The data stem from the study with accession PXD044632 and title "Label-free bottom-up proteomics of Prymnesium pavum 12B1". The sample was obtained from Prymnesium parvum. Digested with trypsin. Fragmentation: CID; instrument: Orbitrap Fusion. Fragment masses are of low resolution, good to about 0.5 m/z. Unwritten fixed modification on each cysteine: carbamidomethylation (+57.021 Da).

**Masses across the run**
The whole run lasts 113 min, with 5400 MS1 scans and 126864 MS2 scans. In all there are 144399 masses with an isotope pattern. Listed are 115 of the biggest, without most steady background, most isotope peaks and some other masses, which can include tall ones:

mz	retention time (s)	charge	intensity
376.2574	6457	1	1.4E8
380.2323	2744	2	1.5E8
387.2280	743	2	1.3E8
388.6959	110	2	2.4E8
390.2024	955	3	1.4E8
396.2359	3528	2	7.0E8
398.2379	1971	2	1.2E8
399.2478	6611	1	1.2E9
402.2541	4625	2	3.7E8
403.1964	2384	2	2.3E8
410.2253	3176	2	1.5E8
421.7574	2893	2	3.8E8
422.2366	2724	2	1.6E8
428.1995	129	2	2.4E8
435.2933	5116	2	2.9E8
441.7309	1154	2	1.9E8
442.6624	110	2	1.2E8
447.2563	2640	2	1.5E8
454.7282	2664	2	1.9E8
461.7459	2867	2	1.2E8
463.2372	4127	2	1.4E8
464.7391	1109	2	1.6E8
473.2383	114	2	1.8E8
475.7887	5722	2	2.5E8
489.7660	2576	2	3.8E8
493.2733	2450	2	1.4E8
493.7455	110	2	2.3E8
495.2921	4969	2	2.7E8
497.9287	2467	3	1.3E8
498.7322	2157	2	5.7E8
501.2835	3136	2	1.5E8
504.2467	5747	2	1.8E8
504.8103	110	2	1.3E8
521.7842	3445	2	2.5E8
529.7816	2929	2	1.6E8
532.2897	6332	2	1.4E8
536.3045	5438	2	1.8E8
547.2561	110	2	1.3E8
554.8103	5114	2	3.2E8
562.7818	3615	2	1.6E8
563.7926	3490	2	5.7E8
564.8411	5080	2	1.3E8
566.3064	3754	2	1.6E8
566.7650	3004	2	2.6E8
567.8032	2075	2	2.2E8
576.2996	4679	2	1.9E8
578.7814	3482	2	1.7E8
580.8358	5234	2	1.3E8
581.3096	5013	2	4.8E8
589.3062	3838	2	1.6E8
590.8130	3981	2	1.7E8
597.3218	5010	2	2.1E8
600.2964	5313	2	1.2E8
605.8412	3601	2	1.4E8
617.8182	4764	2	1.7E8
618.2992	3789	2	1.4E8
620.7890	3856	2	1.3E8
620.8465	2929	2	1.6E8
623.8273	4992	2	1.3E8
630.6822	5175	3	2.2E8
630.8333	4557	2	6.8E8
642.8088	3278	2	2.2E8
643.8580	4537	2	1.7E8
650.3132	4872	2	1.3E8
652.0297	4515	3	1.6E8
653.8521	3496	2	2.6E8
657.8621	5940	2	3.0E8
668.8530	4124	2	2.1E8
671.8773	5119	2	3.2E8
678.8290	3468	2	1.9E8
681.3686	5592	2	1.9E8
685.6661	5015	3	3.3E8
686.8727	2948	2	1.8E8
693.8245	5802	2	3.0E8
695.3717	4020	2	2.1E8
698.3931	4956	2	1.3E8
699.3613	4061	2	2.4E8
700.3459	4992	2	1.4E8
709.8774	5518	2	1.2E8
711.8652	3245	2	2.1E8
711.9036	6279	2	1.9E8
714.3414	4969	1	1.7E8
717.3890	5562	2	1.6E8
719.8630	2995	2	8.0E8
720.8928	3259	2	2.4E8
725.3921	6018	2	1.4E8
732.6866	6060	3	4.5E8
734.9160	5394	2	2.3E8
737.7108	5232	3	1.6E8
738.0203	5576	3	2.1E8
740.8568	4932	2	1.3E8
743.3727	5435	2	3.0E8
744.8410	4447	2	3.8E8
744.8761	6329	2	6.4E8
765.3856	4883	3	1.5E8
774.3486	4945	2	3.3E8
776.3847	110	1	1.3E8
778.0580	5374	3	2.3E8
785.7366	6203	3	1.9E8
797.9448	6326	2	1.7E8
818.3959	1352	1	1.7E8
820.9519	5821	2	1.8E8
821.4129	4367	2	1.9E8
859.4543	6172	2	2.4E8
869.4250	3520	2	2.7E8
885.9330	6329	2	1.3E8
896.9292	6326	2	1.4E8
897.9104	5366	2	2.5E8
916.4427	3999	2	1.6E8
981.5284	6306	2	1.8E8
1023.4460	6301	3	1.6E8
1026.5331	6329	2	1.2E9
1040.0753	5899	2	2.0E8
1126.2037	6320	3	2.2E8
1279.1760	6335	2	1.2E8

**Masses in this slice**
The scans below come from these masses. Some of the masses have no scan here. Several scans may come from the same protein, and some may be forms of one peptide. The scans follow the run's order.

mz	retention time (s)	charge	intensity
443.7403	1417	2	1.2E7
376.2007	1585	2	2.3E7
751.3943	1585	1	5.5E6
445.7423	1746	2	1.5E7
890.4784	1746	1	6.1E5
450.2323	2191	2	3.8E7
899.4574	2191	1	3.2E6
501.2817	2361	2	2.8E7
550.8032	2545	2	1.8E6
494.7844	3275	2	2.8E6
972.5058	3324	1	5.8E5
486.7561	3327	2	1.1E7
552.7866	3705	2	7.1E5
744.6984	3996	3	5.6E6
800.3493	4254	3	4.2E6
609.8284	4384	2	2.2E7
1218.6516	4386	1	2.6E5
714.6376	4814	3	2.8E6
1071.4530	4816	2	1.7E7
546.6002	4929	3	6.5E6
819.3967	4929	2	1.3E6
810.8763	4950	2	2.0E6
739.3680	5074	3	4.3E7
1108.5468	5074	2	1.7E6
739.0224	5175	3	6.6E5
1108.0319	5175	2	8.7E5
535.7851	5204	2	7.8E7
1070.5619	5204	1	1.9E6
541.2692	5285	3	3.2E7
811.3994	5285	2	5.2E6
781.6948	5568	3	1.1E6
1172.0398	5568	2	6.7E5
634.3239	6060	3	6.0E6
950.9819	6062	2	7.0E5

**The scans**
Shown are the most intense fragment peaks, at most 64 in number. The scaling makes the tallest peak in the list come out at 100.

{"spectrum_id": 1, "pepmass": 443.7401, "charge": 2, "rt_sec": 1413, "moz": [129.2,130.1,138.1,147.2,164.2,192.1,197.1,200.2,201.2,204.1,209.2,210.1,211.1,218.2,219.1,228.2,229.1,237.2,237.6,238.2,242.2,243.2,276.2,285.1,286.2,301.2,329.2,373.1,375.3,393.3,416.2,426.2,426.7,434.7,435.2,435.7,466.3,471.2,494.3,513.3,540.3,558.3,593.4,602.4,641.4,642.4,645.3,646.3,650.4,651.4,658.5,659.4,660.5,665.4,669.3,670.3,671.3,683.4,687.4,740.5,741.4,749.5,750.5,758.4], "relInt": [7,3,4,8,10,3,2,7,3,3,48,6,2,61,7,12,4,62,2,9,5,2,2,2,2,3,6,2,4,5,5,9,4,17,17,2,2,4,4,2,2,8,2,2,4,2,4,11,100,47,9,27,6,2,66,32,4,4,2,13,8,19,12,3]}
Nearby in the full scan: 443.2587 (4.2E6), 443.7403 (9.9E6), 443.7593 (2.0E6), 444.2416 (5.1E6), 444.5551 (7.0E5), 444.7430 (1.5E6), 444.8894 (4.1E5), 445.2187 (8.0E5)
Match: HVGVFEAK [99%]
Source protein: Plasma membrane ATPase (AB1Y20_014485, A0AB34IDV0)
Labelled peaks: [(650.4, "y6+"), (669.3, "b6+"), (237.2, "b2+"), (218.2, "y2+"), (209.2, "a2+"), (651.4, "y6+ isotope"), (670.3, "b6+ isotope"), (749.5, "y7+"), (434.7, "p-H2O++"), (740.5, "b7+"), (750.5, "y7+ isotope"), (741.4, "b7+ isotope"), (147.2, "y1+"), (200.2, "y2-H2O+"), (129.2, "y1-H2O+"), (329.2, "y3-H2O+"), (393.3, "b4+"), (494.3, "y4+"), (641.4, "a6+"), (593.4, "y5+"), (540.3, "b5+"), (276.2, "b3-H2O+")]

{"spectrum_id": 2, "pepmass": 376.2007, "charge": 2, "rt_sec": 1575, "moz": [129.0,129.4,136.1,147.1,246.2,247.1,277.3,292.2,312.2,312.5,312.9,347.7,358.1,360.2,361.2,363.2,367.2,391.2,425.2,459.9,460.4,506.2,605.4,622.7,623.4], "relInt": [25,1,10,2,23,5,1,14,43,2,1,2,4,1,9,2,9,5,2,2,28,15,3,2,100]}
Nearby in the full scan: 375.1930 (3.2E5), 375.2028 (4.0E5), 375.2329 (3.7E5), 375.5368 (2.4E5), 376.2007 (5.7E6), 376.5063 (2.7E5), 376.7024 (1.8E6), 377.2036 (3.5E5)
Match: GAYVDVK [99%]
Source protein: Plasma membrane ATPase (AB1Y20_014485, A0AB34IDV0)
Labelled peaks: [(623.4, "y5+"), (312.2, "y5++"), (460.4, "y4+"), (129.0, "b2+"), (246.2, "y2+"), (506.2, "b5+"), (292.2, "b3+"), (136.1, "immonium Y"), (361.2, "y3+"), (367.2, "p-H2O++"), (391.2, "b4+"), (147.1, "y1+")]

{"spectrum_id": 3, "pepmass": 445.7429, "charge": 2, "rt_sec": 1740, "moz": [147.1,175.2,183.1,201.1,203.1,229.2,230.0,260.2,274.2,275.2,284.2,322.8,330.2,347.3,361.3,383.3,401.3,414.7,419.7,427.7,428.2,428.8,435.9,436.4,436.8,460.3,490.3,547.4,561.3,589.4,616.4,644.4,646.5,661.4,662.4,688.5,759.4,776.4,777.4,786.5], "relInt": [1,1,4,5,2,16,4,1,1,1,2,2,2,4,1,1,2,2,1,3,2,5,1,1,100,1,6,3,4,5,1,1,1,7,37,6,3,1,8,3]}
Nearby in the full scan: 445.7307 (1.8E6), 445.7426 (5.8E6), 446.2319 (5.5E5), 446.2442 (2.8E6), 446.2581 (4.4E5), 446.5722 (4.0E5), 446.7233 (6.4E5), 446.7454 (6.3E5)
Match: IDTAETIK [99%]
Source protein: Plasma membrane ATPase (AB1Y20_014485, A0AB34IDV0)
Labelled peaks: [(436.8, "p-H2O++"), (662.4, "y6+"), (229.2, "b2+"), (777.4, "y7+"), (490.3, "y4+"), (201.1, "a2+"), (561.3, "y5+"), (759.4, "y7-H2O+"), (401.3, "b4+"), (330.2, "b3+"), (147.1, "y1+"), (361.3, "y3+"), (260.2, "y2+")]

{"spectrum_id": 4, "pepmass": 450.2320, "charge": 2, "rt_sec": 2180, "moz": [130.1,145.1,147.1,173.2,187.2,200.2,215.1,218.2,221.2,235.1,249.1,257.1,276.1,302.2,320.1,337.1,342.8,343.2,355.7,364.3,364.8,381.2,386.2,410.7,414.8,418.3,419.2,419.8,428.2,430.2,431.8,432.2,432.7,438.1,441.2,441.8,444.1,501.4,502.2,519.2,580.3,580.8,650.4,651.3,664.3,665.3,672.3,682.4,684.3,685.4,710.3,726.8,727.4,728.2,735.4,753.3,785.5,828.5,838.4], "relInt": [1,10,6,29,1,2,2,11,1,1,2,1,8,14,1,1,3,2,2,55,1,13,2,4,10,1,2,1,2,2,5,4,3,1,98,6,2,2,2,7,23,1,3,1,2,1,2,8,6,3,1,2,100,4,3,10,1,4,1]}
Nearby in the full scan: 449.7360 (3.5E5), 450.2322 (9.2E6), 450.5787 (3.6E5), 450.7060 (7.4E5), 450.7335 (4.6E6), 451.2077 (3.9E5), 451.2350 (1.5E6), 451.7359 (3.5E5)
Match: ATFQAYAK [99%]
Source protein: Plasma membrane ATPase (AB1Y20_014485, A0AB34IDV0)
Labelled peaks: [(727.4, "y6+"), (441.2, "p-H2O++"), (364.3, "y6++"), (173.2, "b2+"), (580.3, "y5+"), (302.2, "b3-H2O+"), (381.2, "y3+"), (218.2, "y2+"), (753.3, "b7+"), (145.1, "a2+"), (414.8, "y7++"), (682.4, "b6+"), (519.2, "b5+"), (147.1, "y1+"), (828.5, "y7+"), (735.4, "b7-H2O+"), (664.3, "b6-H2O+")]

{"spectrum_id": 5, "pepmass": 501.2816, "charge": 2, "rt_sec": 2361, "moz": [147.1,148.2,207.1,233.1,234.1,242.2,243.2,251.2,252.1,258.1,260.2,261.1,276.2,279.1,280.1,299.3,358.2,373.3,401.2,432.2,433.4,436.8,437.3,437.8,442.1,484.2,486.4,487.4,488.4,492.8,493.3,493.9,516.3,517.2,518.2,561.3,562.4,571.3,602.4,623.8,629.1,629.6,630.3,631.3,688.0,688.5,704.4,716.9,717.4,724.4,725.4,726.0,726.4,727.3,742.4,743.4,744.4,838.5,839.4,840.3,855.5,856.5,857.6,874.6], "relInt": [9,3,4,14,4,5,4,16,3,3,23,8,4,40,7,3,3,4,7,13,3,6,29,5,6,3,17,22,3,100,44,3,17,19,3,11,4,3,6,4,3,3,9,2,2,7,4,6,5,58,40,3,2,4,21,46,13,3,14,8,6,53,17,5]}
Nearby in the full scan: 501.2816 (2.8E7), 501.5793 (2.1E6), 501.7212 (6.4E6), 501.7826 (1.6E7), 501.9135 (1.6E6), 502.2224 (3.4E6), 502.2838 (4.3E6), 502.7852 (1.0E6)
Match: ERDDLILK [99%]
Source protein: Plasma membrane ATPase (AB1Y20_014485, A0AB34IDV0)
Labelled peaks: [(724.4, "b6-H2O+"), (260.2, "y2+"), (742.4, "b6+"), (486.4, "y4+"), (516.3, "b4+"), (147.1, "y1+"), (401.2, "b3+"), (436.8, "y7++"), (242.2, "y2-H2O+"), (258.1, "a2+"), (838.5, "b7-NH3+")]

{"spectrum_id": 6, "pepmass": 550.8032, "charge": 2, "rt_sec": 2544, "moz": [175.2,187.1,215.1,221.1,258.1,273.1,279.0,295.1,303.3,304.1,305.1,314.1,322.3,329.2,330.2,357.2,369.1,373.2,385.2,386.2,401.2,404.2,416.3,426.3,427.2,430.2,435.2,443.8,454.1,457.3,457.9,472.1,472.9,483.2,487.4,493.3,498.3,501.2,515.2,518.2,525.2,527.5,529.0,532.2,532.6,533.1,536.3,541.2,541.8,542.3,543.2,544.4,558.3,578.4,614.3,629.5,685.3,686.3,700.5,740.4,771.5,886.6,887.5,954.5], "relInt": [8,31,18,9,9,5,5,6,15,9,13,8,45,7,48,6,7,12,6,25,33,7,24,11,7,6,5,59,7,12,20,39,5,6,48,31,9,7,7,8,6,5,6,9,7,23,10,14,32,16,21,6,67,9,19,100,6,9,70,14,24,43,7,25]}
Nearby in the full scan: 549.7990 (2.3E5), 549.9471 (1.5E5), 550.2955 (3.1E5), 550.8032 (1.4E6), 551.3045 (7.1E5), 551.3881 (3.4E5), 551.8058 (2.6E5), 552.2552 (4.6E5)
Match: DVDAAAAALRK [99%]
Source protein: Plasma membrane ATPase (AB1Y20_014485, A0AB34IDV0)
Labelled peaks: [(629.5, "y6+"), (700.5, "y7+"), (558.3, "y5+"), (443.8, "y9++"), (330.2, "b3+"), (487.4, "y4+"), (886.6, "y9+"), (472.1, "b5+"), (401.2, "b4+"), (541.8, "p-H2O++"), (187.1, "a2+"), (493.3, "y10++"), (386.2, "y8++"), (954.5, "b10+"), (416.3, "y3+"), (771.5, "y8+"), (543.2, "b6+"), (614.3, "b7+"), (215.1, "b2+"), (303.3, "y2+"), (373.2, "a4+"), (454.1, "b5-H2O+"), (887.5, "y9+ isotope"), (685.3, "b8+"), (544.4, "b6+ isotope"), (525.2, "b6-H2O+")]

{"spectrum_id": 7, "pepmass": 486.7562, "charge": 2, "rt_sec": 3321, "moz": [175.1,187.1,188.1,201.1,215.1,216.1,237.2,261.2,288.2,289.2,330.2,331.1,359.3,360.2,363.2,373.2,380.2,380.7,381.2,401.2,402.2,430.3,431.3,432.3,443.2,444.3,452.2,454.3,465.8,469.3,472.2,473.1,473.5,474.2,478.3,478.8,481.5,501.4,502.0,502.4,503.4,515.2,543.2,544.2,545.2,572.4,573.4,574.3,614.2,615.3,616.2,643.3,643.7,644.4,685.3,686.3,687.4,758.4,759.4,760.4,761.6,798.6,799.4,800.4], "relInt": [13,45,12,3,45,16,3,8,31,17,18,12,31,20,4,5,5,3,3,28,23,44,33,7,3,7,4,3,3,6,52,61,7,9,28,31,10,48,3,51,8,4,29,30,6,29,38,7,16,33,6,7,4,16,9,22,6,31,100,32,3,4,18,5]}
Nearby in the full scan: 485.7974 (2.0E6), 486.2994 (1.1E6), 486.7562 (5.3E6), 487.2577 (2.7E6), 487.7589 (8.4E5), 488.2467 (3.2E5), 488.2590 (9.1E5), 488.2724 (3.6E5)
Compared with scan 6, the neutral mass is about 128.09 Da lighter. Recurring here: that scan's b2+, b3+, b4+, b5+, b6+, b7+ and b8+. Shifted by that mass: scan 6's y2+ to 175.1 (y1+ here), y3+ to 288.2 (y2+ here), y4+ to 359.3 (y3+ here), y5+ to 430.3 (y4+ here), y6+ to 501.4 (y5+ here).
Match: DVDAAAAALR [99%]
Source protein: Plasma membrane ATPase (AB1Y20_014485, A0AB34IDV0)
Labelled peaks: [(472.2, "b5+"), (501.4, "y5+"), (187.1, "a2+"), (215.1, "b2+"), (430.3, "y4+"), (359.3, "y3+"), (758.4, "y8+"), (288.2, "y2+"), (543.2, "b6+"), (572.4, "y6+"), (401.2, "b4+"), (330.2, "b3+"), (614.2, "b7+"), (175.1, "y1+"), (685.3, "b8+"), (373.2, "a4+"), (454.3, "b5-H2O+")]

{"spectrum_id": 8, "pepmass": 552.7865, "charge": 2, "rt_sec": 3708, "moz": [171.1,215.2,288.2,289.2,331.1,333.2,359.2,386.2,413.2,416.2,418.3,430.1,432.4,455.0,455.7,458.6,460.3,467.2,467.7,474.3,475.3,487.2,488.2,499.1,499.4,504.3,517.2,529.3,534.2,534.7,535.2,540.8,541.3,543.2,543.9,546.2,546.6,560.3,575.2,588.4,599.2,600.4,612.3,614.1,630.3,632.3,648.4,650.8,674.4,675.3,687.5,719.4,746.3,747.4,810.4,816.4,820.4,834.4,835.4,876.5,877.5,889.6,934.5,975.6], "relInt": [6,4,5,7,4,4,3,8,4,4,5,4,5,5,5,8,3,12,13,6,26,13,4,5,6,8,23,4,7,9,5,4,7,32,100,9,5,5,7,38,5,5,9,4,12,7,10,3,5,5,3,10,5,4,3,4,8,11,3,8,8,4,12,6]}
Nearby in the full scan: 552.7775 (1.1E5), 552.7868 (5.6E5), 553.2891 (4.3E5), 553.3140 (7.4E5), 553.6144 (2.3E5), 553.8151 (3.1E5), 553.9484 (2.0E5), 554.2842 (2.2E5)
Match: GLNTMIGEAAK [99%]
Source protein: Plasma membrane ATPase (AB1Y20_014485, A0AB34IDV0)
Labelled peaks: [(543.9, "p-H2O++"), (588.4, "y6+"), (475.3, "y5+"), (517.2, "b5+"), (467.7, "y9++"), (630.3, "b6+"), (934.5, "y9+"), (719.4, "y7+"), (612.3, "b6-H2O+"), (386.2, "b4+"), (820.4, "y8+"), (289.2, "y3+"), (171.1, "b2+"), (418.3, "y4+"), (816.4, "b8+"), (687.5, "b7+")]

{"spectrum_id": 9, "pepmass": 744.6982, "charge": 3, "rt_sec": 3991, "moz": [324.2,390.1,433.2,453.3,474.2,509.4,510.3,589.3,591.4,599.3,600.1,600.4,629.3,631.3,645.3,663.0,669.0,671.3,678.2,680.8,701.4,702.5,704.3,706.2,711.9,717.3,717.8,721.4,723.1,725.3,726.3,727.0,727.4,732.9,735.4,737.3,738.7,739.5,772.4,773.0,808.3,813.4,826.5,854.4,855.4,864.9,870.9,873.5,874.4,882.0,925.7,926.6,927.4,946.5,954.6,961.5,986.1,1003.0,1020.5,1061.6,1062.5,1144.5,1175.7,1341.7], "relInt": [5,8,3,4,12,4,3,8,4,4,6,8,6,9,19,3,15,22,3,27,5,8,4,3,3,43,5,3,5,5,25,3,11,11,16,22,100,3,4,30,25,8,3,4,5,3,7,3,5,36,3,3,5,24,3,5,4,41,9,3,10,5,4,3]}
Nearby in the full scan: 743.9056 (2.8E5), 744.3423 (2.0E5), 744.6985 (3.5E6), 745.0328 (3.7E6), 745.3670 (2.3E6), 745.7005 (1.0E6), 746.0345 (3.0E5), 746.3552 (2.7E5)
Match: QVLEM(ox)AALASNAANKDDAIDR [99%]
Source protein: Plasma membrane ATPase (AB1Y20_014485, A0AB34IDV0)
Labelled peaks: [(738.7, "p-H2O+++"), (1003.0, "y19++"), (882.0, "y17++"), (773.0, "y15++"), (680.8, "y13++"), (808.3, "y16++"), (946.5, "y8+"), (737.3, "y14++"), (671.3, "b6-NH3+"), (645.3, "y12++"), (669.0, "y19+++"), (474.2, "y4+"), (1020.5, "b20-H2O++"), (600.4, "b5-NH3+"), (589.3, "y5+"), (324.2, "b3-NH3+"), (1144.5, "b11+"), (453.3, "b4-NH3+"), (704.3, "y6+"), (854.4, "b8-H2O+")]

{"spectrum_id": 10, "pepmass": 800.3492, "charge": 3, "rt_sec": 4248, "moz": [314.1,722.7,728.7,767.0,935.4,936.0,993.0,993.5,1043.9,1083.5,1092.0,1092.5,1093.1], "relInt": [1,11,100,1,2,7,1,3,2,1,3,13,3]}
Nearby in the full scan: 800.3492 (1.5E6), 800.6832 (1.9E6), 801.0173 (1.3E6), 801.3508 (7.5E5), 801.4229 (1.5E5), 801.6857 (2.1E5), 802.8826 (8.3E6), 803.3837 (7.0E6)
Match: TDPTDGGQQWCVADYEATKEK [60%]
Source protein: Plasma membrane ATPase (AB1Y20_014485, A0AB34IDV0), if the peptide is right
Labelled peaks: [(728.7, "y19+++"), (722.7, "y19-H2O+++ or y19-NH3+++"), (1092.0, "y19++"), (1043.9, "y18++"), (935.4, "y16++"), (314.1, "b3+")]

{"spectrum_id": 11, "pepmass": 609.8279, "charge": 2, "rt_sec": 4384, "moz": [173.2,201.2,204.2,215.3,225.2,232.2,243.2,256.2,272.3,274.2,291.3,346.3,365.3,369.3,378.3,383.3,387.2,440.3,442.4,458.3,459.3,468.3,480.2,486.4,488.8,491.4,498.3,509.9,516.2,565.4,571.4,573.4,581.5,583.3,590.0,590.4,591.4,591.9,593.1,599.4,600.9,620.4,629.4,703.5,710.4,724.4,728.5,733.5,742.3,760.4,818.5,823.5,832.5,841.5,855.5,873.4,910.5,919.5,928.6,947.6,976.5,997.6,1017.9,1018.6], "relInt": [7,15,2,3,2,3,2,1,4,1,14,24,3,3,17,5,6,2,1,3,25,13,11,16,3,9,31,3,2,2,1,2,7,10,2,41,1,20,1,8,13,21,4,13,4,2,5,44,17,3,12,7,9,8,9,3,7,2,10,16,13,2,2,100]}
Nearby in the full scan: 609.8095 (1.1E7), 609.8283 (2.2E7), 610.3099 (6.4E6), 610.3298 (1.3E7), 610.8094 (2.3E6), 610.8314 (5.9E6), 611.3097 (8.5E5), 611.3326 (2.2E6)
Match: TVADVIEISSGK [99%]
Source protein: Plasma membrane ATPase (AB1Y20_014485, A0AB34IDV0)
Labelled peaks: [(1018.6, "y10+"), (733.5, "y7+"), (620.4, "y6+"), (378.3, "y4+"), (947.6, "y9+"), (486.4, "b5+"), (201.2, "b2+"), (291.3, "y3+"), (468.3, "b5-H2O+"), (600.9, "p-H2O++"), (928.6, "b9+"), (832.5, "y8+"), (491.4, "y5+"), (841.5, "b8+"), (599.4, "b6+"), (910.5, "b9-H2O+"), (173.2, "a2+"), (823.5, "b8-H2O+"), (581.5, "b6-H2O+"), (387.2, "b4+"), (728.5, "b7+"), (272.3, "b3+"), (710.4, "b7-H2O+"), (509.9, "y10++"), (369.3, "b4-H2O+"), (458.3, "a5+"), (997.6, "b10-H2O+"), (204.2, "y2+")]

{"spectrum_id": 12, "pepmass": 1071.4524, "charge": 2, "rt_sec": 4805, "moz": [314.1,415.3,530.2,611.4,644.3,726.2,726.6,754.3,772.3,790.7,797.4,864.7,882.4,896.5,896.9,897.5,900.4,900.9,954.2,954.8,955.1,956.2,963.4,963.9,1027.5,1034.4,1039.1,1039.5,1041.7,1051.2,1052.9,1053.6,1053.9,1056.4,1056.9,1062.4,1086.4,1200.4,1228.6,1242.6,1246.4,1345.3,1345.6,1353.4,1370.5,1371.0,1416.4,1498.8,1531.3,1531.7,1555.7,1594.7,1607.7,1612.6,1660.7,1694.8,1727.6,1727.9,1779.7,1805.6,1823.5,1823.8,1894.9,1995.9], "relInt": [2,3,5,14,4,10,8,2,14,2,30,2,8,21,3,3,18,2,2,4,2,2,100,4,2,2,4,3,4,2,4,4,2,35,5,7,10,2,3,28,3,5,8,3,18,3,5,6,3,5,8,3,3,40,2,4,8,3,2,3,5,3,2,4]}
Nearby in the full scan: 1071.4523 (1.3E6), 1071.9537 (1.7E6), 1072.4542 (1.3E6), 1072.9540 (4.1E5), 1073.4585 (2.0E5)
Match: TDPTDGGQQWCVADYEATK [99%]
Source protein: Plasma membrane ATPase (AB1Y20_014485, A0AB34IDV0)
Labelled peaks: [(963.4, "y17++"), (1612.6, "y14+"), (1056.4, "y9+"), (797.4, "y7+"), (1242.6, "y10+"), (896.5, "y8+"), (1370.5, "y11+"), (900.4, "b9+"), (611.4, "y5+"), (772.3, "b8+"), (726.2, "y6+"), (1086.4, "b10+"), (1345.6, "b12+"), (1555.7, "y13+"), (882.4, "b9-H2O+"), (1062.4, "p-H2O++"), (1498.8, "y12+"), (1531.7, "b14+"), (530.2, "b5+"), (1416.4, "b13+"), (1995.9, "b18+"), (1694.8, "b15+"), (644.3, "b7+"), (1594.7, "y14-H2O+"), (1727.9, "y15+"), (1823.8, "b16+"), (415.3, "b4+"), (1228.6, "b11-H2O+"), (1246.4, "b11+"), (1039.5, "y9-NH3+"), (1805.6, "b16-H2O+"), (314.1, "b3+"), (864.7, "y15++"), (1894.9, "b17+"), (754.3, "b8-H2O+")]

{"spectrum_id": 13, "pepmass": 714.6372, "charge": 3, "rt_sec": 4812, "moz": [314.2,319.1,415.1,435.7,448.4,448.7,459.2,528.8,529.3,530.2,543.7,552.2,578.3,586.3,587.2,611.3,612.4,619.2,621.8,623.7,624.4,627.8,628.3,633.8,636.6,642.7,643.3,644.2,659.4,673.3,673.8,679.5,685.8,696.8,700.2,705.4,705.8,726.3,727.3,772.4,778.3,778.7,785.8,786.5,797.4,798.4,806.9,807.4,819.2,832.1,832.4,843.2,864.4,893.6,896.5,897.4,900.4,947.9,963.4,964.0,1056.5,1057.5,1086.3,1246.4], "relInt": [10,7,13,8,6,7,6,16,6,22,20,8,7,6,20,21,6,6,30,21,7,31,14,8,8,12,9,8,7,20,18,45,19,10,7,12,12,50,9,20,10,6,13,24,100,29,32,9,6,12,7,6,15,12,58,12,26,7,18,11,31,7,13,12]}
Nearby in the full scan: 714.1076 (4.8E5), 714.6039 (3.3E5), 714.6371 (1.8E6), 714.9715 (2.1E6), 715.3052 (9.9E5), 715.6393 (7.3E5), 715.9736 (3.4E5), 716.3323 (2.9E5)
Same neutral mass as scan 12, in a different charge state and at about the same time. The peaks in common include that scan's b11+, y5+, y6+, y7+, y8+, y9+, y15++ and y17++.
Match: TDPTDGGQQWCVADYEATK [99%]
Source protein: Plasma membrane ATPase (AB1Y20_014485, A0AB34IDV0)
Labelled peaks: [(797.4, "y7+"), (896.5, "y8+"), (726.3, "y6+"), (806.9, "y14++"), (1056.5, "y9+"), (621.8, "y10++"), (798.4, "y7+ isotope"), (900.4, "b9+"), (530.2, "b5+"), (623.7, "b11++"), (611.3, "y5+"), (587.2, "b6+"), (673.3, "b12++"), (543.7, "b10++"), (772.4, "b8+"), (685.8, "y11++"), (963.4, "y17++"), (528.8, "y9++"), (864.4, "y15++"), (415.1, "b4+"), (897.4, "y8+ isotope"), (1246.4, "b11+"), (778.3, "y13++"), (314.2, "b3+"), (727.3, "y6+ isotope"), (1057.5, "y9+ isotope"), (448.7, "y8++"), (319.1, "y3+"), (947.9, "b17++"), (612.4, "y5+ isotope"), (448.4, "y4+")]

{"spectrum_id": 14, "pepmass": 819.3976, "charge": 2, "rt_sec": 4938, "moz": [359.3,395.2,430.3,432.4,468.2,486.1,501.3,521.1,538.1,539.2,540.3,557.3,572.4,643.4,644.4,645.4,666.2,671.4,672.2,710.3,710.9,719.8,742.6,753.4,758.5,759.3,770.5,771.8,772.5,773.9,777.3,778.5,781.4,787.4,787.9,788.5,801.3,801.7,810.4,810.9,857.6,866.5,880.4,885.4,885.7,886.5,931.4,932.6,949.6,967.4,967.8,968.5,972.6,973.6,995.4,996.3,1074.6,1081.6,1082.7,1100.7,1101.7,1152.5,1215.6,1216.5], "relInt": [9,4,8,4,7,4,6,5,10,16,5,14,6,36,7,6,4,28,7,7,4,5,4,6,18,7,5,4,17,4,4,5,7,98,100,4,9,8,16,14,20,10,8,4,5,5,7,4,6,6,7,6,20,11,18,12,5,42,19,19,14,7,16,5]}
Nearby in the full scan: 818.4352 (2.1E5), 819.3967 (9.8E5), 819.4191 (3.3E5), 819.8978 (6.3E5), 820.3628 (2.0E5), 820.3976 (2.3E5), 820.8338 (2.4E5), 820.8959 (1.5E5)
Relative to scan 7, this peptide measures about 665.28 Da heavier. The peaks in common include that scan's y3+, y4+, y5+, y6+ and y8+. Moved by the same mass: scan 7's b2+ to 880.4 (b8+ here), b3+ to 995.4 (b9+ here).
Match: M(ox)AGFDKDVDAAAAALR [99%]
Source protein: Plasma membrane ATPase (AB1Y20_014485, A0AB34IDV0)
Labelled peaks: [(643.4, "y7+"), (972.6, "y10+"), (857.6, "y9+"), (1100.7, "y11+"), (758.5, "y8+"), (995.4, "b9+"), (810.4, "p-H2O++"), (1215.6, "y12+"), (1101.7, "y11+ isotope"), (996.3, "b9+ isotope"), (973.6, "y10+ isotope"), (538.1, "b5+"), (359.3, "y3+"), (430.3, "y4+"), (880.4, "b8+"), (781.4, "b7+"), (759.3, "y8+ isotope"), (644.4, "y7+ isotope"), (753.4, "a7+"), (501.3, "y5+"), (572.4, "y6+"), (1216.5, "y12+ isotope"), (395.2, "a4+"), (666.2, "b6+")]

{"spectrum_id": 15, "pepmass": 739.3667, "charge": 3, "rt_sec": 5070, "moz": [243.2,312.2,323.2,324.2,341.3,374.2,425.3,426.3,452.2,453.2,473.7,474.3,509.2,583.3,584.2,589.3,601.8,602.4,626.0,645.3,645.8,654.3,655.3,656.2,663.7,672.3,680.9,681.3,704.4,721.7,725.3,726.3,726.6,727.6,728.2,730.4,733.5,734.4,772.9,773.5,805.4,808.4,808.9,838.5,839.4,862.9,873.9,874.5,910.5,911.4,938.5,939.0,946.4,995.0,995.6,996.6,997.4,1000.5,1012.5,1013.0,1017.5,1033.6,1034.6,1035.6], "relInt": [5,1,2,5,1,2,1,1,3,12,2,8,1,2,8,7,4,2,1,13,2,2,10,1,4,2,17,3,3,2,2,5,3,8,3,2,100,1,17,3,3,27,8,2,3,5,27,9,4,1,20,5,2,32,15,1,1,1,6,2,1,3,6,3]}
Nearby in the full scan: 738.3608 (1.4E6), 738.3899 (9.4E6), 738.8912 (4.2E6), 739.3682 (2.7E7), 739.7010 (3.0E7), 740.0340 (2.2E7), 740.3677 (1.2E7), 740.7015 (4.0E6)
Compared with scan 9, this peptide measures about 15.99 Da lighter. The peaks in common include that scan's y4+, y5+, y6+, y8+, y12++, y13++, y15++ and y16++. Shifted by that mass, divided by the ion's charge: that scan's y17++ to 873.9, y19++ to 995.0.
Match: QVLEMAALASNAANKDDAIDR [99%]
Source protein: Plasma membrane ATPase (AB1Y20_014485, A0AB34IDV0)
Labelled peaks: [(733.5, "p-H2O+++"), (995.0, "y19++"), (808.4, "y16++"), (873.9, "y17++"), (938.5, "y18++"), (772.9, "y15++"), (680.9, "y13++"), (645.3, "y12++"), (453.2, "b4-NH3+"), (655.3, "b6-NH3+"), (474.3, "y4+"), (584.2, "b5-NH3+"), (589.3, "y5+"), (1012.5, "b20-H2O++"), (324.2, "b3-NH3+"), (726.3, "b7-NH3+"), (862.9, "b17-H2O++"), (601.8, "y11++"), (910.5, "b9-NH3+"), (839.4, "b8-NH3+"), (452.2, "b4-H2O+"), (704.4, "y6+"), (838.5, "b8-H2O+"), (946.4, "y8+"), (672.3, "b6+"), (911.4, "b9-NH3+ isotope"), (656.2, "b6-NH3+ isotope")]

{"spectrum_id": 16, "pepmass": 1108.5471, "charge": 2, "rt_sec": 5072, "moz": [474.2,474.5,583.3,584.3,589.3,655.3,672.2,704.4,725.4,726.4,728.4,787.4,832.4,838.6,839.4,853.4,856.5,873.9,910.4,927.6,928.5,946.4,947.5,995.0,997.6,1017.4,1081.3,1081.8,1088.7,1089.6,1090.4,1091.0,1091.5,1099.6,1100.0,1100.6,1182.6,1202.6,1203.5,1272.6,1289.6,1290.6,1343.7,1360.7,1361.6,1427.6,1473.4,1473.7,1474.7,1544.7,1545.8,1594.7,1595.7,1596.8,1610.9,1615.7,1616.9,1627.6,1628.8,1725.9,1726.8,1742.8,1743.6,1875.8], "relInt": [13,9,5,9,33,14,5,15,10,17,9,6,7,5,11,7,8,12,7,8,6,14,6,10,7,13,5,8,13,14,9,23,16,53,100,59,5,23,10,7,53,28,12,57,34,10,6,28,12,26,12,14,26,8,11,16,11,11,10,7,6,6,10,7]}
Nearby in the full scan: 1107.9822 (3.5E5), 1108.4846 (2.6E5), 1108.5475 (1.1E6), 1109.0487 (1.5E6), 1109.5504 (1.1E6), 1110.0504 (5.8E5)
Same neutral mass as scan 15, in a different charge state and at about the same time. Recurring here: that scan's b6+, y4+, y5+, y6+, y8+, y17++ and y19++.
Match: QVLEMAALASNAANKDDAIDR [99%]
Source protein: Plasma membrane ATPase (AB1Y20_014485, A0AB34IDV0)
Labelled peaks: [(1360.7, "y13+"), (1099.6, "p-H2O++"), (1289.6, "y12+"), (1361.6, "y13+ isotope"), (589.3, "y5+"), (1290.6, "y12+ isotope"), (1473.7, "y14+"), (1544.7, "y15+"), (1202.6, "y11+"), (726.4, "b7-NH3+"), (1615.7, "y16+"), (704.4, "y6+"), (655.3, "b6-NH3+"), (946.4, "y8+"), (1088.7, "y10+"), (1017.4, "y9+"), (474.2, "y4+"), (873.9, "y17++"), (1474.7, "y14+ isotope"), (1545.8, "y15+ isotope"), (1616.9, "y16+ isotope"), (1627.6, "b16+"), (839.4, "b8-NH3+"), (1610.9, "b16-NH3+"), (995.0, "y19++"), (725.4, "b7-H2O+"), (1203.5, "y11+ isotope"), (728.4, "y14-H2O++"), (584.3, "b5-NH3+"), (927.6, "b9+"), (856.5, "b8+"), (910.4, "b9-NH3+"), (832.4, "y7+"), (1725.9, "b17-NH3+"), (997.6, "b10-NH3+"), (1272.6, "y12-NH3+"), (1875.8, "y18+"), (1726.8, "b17-NH3+ isotope"), (947.5, "y8+ isotope"), (1742.8, "b17+"), (1182.6, "b12-NH3+"), (672.2, "b6+"), (838.6, "b8-H2O+"), (583.3, "b5-H2O+")]

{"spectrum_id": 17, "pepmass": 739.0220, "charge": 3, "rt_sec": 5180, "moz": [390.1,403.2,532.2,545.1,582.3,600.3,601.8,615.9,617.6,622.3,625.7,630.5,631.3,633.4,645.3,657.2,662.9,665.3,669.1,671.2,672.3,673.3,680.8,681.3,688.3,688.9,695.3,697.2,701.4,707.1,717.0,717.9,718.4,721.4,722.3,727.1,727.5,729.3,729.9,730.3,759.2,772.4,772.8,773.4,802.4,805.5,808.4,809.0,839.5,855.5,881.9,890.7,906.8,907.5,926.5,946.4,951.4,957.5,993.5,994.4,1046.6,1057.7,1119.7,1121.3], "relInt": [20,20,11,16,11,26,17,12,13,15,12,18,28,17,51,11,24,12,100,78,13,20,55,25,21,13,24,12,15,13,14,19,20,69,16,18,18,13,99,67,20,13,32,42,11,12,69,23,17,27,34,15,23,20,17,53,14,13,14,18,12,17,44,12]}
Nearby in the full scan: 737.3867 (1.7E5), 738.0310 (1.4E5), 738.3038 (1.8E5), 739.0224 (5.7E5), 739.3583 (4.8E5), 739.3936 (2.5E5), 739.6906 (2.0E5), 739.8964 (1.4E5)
Compared with scan 9, the neutral mass is about 17.03 Da lighter. The peaks in common include scan 9's y8+, y12++, y13++, y15++, y16++, y17++ and y19+++.
Match: (pyro)-QVLEM(ox)AALASNAANKDDAIDR [90%]
Source protein: Plasma membrane ATPase (AB1Y20_014485, A0AB34IDV0)
Labelled peaks: [(669.1, "y19+++"), (671.2, "b6+"), (808.4, "y16++"), (680.8, "y13++"), (946.4, "y8+"), (645.3, "y12++"), (881.9, "y17++"), (772.8, "y15++"), (855.5, "b8+"), (600.3, "b5+"), (906.8, "b18++"), (403.2, "y3+"), (601.8, "y11++"), (926.5, "b9+"), (545.1, "y10++"), (672.3, "b6+ isotope")]

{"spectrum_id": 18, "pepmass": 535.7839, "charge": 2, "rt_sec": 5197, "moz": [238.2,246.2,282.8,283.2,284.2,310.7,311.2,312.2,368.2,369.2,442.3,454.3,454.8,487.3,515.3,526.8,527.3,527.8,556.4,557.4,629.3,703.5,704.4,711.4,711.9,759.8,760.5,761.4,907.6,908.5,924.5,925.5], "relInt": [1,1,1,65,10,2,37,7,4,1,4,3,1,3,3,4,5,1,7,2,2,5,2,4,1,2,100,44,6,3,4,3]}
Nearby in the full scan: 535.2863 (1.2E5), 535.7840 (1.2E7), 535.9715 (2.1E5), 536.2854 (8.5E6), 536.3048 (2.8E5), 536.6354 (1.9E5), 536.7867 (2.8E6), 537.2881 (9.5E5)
Match: YFGFNPVVK [99%]
Source protein: Plasma membrane ATPase (AB1Y20_014485, A0AB34IDV0)
Labelled peaks: [(760.5, "y7+"), (283.2, "a2+"), (761.4, "y7+ isotope"), (311.2, "b2+"), (556.4, "y5+"), (703.5, "y6+"), (368.2, "b3+"), (442.3, "y4+"), (526.8, "p-H2O++"), (924.5, "b8+"), (925.5, "b8+ isotope"), (515.3, "b4+"), (454.3, "y8++"), (487.3, "a4+"), (557.4, "y5+ isotope"), (704.4, "y6+ isotope"), (629.3, "b5+"), (369.2, "b3+ isotope"), (246.2, "y2+")]

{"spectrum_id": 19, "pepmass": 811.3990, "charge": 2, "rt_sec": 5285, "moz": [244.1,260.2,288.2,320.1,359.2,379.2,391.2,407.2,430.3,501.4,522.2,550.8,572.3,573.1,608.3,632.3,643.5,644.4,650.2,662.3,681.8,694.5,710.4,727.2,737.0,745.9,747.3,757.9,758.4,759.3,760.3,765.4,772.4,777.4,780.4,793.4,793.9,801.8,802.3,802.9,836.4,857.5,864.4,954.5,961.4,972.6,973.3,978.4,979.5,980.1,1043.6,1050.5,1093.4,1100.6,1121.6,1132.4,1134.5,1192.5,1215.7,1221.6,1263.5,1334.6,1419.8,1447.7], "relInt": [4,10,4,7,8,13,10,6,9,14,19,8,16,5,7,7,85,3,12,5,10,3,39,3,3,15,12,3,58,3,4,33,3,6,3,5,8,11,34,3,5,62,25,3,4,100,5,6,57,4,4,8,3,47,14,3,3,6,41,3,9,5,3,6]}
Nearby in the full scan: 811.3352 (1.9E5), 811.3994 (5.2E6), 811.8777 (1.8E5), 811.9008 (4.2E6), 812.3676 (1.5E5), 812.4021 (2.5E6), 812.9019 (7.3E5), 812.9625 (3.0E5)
Relative to scan 14, the neutral mass is about 16.00 Da lighter. Recurring here: that scan's y5+, y6+, y7+, y8+, y9+, y10+, y11+ and y12+. Shifted by that mass: scan 14's b5+ to 522.2, b6+ to 650.2, b7+ to 765.4, b8+ to 864.4, b9+ to 979.5.
Match: MAGFDKDVDAAAAALR [99%]
Source protein: Plasma membrane ATPase (AB1Y20_014485, A0AB34IDV0)
Labelled peaks: [(972.6, "y10+"), (643.5, "y7+"), (857.5, "y9+"), (758.4, "y8+"), (979.5, "b9+"), (1100.6, "y11+"), (1215.7, "y12+"), (710.4, "y14++"), (802.3, "p-H2O++"), (765.4, "b7+"), (864.4, "b8+"), (522.2, "b5+"), (572.3, "y6+"), (745.9, "y15++"), (1121.6, "b11+"), (501.4, "y5+"), (379.2, "a4+"), (747.3, "b7-H2O+"), (650.2, "b6+"), (681.8, "y13++"), (260.2, "b3+"), (1263.5, "b13+"), (430.3, "y4+"), (550.8, "y11++"), (1050.5, "b10+"), (359.2, "y3+"), (632.3, "b6-H2O+"), (608.3, "y12++"), (1447.7, "b15+"), (1192.5, "b12+"), (407.2, "b4+"), (836.4, "a8+"), (1334.6, "b14+"), (573.1, "y6+ isotope"), (288.2, "y2+"), (961.4, "b9-H2O+"), (644.4, "y7+ isotope"), (954.5, "y10-H2O+"), (759.3, "y8+ isotope")]

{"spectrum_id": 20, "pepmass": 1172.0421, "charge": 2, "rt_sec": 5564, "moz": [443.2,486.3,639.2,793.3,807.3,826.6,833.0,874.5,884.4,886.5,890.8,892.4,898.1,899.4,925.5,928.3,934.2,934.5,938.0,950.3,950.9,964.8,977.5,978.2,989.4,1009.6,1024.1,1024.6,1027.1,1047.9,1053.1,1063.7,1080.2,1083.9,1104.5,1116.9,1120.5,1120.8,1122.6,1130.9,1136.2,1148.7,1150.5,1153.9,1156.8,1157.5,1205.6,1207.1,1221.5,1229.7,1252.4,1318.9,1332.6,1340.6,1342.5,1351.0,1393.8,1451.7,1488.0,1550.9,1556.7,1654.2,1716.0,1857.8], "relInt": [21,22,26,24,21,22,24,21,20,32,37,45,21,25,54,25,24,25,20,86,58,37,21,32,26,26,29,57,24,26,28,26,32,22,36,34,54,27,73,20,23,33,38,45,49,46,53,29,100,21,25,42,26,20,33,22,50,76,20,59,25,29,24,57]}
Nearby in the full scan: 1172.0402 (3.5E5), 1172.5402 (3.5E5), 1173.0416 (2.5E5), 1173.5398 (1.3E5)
Match: VGEAECFVTETGLNTM(ox)IGEAAK [90%]
Source protein: Plasma membrane ATPase (AB1Y20_014485, A0AB34IDV0)
Labelled peaks: [(1221.5, "y12+"), (950.3, "y9+"), (1451.7, "y14+"), (1122.6, "b10+ or y21++"), (1550.9, "y15+"), (1857.8, "y17+"), (1120.5, "y11+"), (1393.8, "b13+"), (892.4, "b8+"), (1104.5, "b10-H2O+"), (1063.7, "y10+"), (1332.6, "y13-H2O+"), (793.3, "b7+"), (486.3, "b5+"), (874.5, "b8-H2O+")]

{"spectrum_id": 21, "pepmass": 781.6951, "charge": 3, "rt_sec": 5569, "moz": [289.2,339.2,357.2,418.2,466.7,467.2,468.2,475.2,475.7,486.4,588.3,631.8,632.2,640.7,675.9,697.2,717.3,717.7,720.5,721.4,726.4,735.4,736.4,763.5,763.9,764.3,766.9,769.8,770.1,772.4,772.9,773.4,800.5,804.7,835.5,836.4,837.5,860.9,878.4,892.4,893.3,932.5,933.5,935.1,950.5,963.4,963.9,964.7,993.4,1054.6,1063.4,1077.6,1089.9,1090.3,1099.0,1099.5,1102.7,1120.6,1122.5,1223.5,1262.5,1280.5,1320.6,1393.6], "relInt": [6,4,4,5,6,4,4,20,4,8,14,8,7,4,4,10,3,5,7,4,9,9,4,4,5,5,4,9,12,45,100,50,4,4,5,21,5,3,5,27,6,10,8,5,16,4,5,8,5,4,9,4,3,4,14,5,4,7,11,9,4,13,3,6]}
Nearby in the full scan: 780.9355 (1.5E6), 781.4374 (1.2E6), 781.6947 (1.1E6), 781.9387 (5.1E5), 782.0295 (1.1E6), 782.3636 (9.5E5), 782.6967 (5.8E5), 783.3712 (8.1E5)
Same neutral mass as scan 20, at another charge and at about the same time. Shared peaks include scan 20's b5+, b8+, b13+, y9+ and y11+.
Match: VGEAECFVTETGLNTM(ox)IGEAAK [99%]
Source protein: Plasma membrane ATPase (AB1Y20_014485, A0AB34IDV0)
Labelled peaks: [(892.4, "b8+"), (836.4, "y8+"), (475.2, "y5+"), (950.5, "y9+"), (588.3, "y6+"), (1099.0, "b21++"), (1280.5, "b12+"), (1122.5, "b10+ or y21++"), (932.5, "y9-H2O+"), (697.2, "b13++"), (735.4, "y7+"), (1223.5, "b11+"), (726.4, "y14++"), (1063.4, "b20++ or y10+"), (631.8, "b12-H2O++"), (486.4, "b5+"), (1120.6, "y11+"), (1393.6, "b13+"), (893.3, "b8+ isotope"), (289.2, "y3+"), (878.4, "b16++"), (935.1, "b17++"), (837.5, "y8+ isotope"), (993.4, "b9+"), (418.2, "y4+"), (357.2, "b4+"), (675.9, "y13++"), (963.4, "b18++"), (1054.6, "b20-H2O++"), (339.2, "b4-H2O+"), (468.2, "b5-H2O+"), (736.4, "y7+ isotope")]

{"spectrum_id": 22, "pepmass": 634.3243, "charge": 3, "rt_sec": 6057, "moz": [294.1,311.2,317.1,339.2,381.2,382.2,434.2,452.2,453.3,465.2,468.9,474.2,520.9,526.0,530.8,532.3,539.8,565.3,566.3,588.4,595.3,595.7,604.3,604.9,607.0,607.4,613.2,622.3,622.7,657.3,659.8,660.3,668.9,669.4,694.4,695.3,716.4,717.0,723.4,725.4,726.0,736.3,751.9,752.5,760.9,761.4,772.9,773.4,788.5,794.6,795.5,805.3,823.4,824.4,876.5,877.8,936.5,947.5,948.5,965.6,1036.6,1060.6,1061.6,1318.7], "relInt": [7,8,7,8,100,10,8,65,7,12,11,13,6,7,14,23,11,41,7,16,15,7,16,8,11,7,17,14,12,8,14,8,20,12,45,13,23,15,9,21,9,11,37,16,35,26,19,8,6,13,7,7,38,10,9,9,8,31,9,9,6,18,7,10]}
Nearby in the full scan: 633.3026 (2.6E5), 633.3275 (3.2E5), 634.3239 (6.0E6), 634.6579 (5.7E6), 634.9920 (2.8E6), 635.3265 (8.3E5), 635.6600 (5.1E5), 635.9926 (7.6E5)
Match: EGGIVSHLTALEEIASM(ox)K [99%]
Source protein: Plasma membrane ATPase (AB1Y20_014485, A0AB34IDV0)
Labelled peaks: [(381.2, "y3+"), (452.2, "y4+"), (694.4, "y6+"), (565.3, "y5+"), (823.4, "y7+"), (751.9, "b15-H2O++"), (760.9, "b15++"), (947.5, "b10-H2O+"), (716.4, "b14-H2O++"), (725.4, "b14++"), (668.9, "b13++"), (772.9, "y14++"), (1060.6, "b11-H2O+"), (604.3, "b12++"), (595.3, "b12-H2O++"), (530.8, "b11-H2O++"), (659.8, "b13-H2O++"), (474.2, "b10-H2O++"), (695.3, "y6+ isotope"), (468.9, "y8++"), (539.8, "b11++"), (1318.7, "b13-H2O+"), (382.2, "y3+ isotope"), (824.4, "y7+ isotope"), (948.5, "b10-H2O+ isotope"), (723.4, "y13++"), (965.6, "b10+"), (936.5, "y8+"), (434.2, "y4-H2O+"), (339.2, "b4-H2O+"), (1061.6, "b11-H2O+ isotope"), (566.3, "y5+ isotope"), (453.3, "y4+ isotope"), (805.3, "y7-H2O+"), (294.1, "y2+")]

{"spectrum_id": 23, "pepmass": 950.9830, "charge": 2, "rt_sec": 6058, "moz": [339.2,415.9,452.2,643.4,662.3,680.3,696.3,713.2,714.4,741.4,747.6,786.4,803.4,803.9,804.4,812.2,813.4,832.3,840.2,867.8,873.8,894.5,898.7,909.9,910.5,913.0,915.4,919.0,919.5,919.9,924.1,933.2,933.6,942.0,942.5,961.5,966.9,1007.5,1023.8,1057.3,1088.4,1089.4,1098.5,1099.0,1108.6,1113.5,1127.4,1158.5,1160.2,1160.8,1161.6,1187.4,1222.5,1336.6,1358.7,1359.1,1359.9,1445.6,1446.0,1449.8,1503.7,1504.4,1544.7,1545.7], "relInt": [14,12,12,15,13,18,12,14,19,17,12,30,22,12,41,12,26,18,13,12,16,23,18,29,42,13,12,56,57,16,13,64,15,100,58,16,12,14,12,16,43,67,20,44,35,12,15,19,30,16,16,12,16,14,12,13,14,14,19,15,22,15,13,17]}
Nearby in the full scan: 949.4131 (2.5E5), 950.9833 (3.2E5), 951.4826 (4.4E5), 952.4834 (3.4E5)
Match: EGGIVSHLTALEEIASM(ox)K [99%]
Source protein: Plasma membrane ATPase (AB1Y20_014485, A0AB34IDV0)
Labelled peaks: [(942.0, "p-H2O++"), (919.5, "y8-NH3+"), (804.4, "b16++"), (1108.6, "y10+"), (894.5, "b9+"), (1446.0, "y13+"), (680.3, "b7+"), (1449.8, "b14+"), (1007.5, "y9+"), (1336.6, "b13+"), (339.2, "b4-H2O+"), (662.3, "b7-H2O+"), (1544.7, "y14+"), (452.2, "y4+"), (1358.7, "y12+")]

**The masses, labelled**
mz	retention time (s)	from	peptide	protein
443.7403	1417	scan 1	HVGVFEAK	Plasma membrane ATPase (A0AB34IDV0)
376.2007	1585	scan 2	GAYVDVK	Plasma membrane ATPase (A0AB34IDV0)
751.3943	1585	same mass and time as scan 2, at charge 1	GAYVDVK	Plasma membrane ATPase (A0AB34IDV0)
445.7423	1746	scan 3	IDTAETIK	Plasma membrane ATPase (A0AB34IDV0)
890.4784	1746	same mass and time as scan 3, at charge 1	IDTAETIK	Plasma membrane ATPase (A0AB34IDV0)
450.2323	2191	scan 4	ATFQAYAK	Plasma membrane ATPase (A0AB34IDV0)
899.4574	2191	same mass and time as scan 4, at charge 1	ATFQAYAK	Plasma membrane ATPase (A0AB34IDV0)
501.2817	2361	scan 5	ERDDLILK	Plasma membrane ATPase (A0AB34IDV0)
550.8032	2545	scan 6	DVDAAAAALRK	Plasma membrane ATPase (A0AB34IDV0)
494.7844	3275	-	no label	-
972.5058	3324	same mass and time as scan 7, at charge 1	DVDAAAAALR	Plasma membrane ATPase (A0AB34IDV0)
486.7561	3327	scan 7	DVDAAAAALR	Plasma membrane ATPase (A0AB34IDV0)
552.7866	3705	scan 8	GLNTMIGEAAK	Plasma membrane ATPase (A0AB34IDV0)
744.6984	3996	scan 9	QVLEM(ox)AALASNAANKDDAIDR	Plasma membrane ATPase (A0AB34IDV0)
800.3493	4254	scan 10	TDPTDGGQQWCVADYEATKEK (uncertain)	Plasma membrane ATPase (A0AB34IDV0), if the peptide is right
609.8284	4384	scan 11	TVADVIEISSGK	Plasma membrane ATPase (A0AB34IDV0)
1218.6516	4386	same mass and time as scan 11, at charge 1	TVADVIEISSGK	Plasma membrane ATPase (A0AB34IDV0)
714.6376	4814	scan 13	TDPTDGGQQWCVADYEATK	Plasma membrane ATPase (A0AB34IDV0)
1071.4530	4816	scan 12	TDPTDGGQQWCVADYEATK	Plasma membrane ATPase (A0AB34IDV0)
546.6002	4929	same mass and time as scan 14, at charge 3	M(ox)AGFDKDVDAAAAALR	Plasma membrane ATPase (A0AB34IDV0)
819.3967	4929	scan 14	M(ox)AGFDKDVDAAAAALR	Plasma membrane ATPase (A0AB34IDV0)
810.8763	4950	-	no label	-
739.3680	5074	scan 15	QVLEMAALASNAANKDDAIDR	Plasma membrane ATPase (A0AB34IDV0)
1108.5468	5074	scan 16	QVLEMAALASNAANKDDAIDR	Plasma membrane ATPase (A0AB34IDV0)
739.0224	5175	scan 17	(pyro)-QVLEM(ox)AALASNAANKDDAIDR	Plasma membrane ATPase (A0AB34IDV0)
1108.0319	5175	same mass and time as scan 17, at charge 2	(pyro)-QVLEM(ox)AALASNAANKDDAIDR	Plasma membrane ATPase (A0AB34IDV0)
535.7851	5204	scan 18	YFGFNPVVK	Plasma membrane ATPase (A0AB34IDV0)
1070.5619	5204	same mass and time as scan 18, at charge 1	YFGFNPVVK	Plasma membrane ATPase (A0AB34IDV0)
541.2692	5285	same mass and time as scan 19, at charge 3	MAGFDKDVDAAAAALR	Plasma membrane ATPase (A0AB34IDV0)
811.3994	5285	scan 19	MAGFDKDVDAAAAALR	Plasma membrane ATPase (A0AB34IDV0)
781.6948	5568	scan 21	VGEAECFVTETGLNTM(ox)IGEAAK	Plasma membrane ATPase (A0AB34IDV0)
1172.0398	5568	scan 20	VGEAECFVTETGLNTM(ox)IGEAAK	Plasma membrane ATPase (A0AB34IDV0)
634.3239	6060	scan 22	EGGIVSHLTALEEIASM(ox)K	Plasma membrane ATPase (A0AB34IDV0)
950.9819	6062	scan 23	EGGIVSHLTALEEIASM(ox)K	Plasma membrane ATPase (A0AB34IDV0)

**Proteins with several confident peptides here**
- Scans 1, 2, 3, 4, 5, 6, 7, 8, 9, 11, 12, 13, 14, 15, 16, 17, 18, 19, 20, 21, 22 and 23: 15 peptides of Plasma membrane ATPase (AB1Y20_014485, A0AB34IDV0). These scans cover residues 192-213, 222-229, 297-314, 346-391, 398-406, 408-419, 434-452, 495-502, 506-512 and 547-554 of its 885 residues. Scan 10 may belong here too.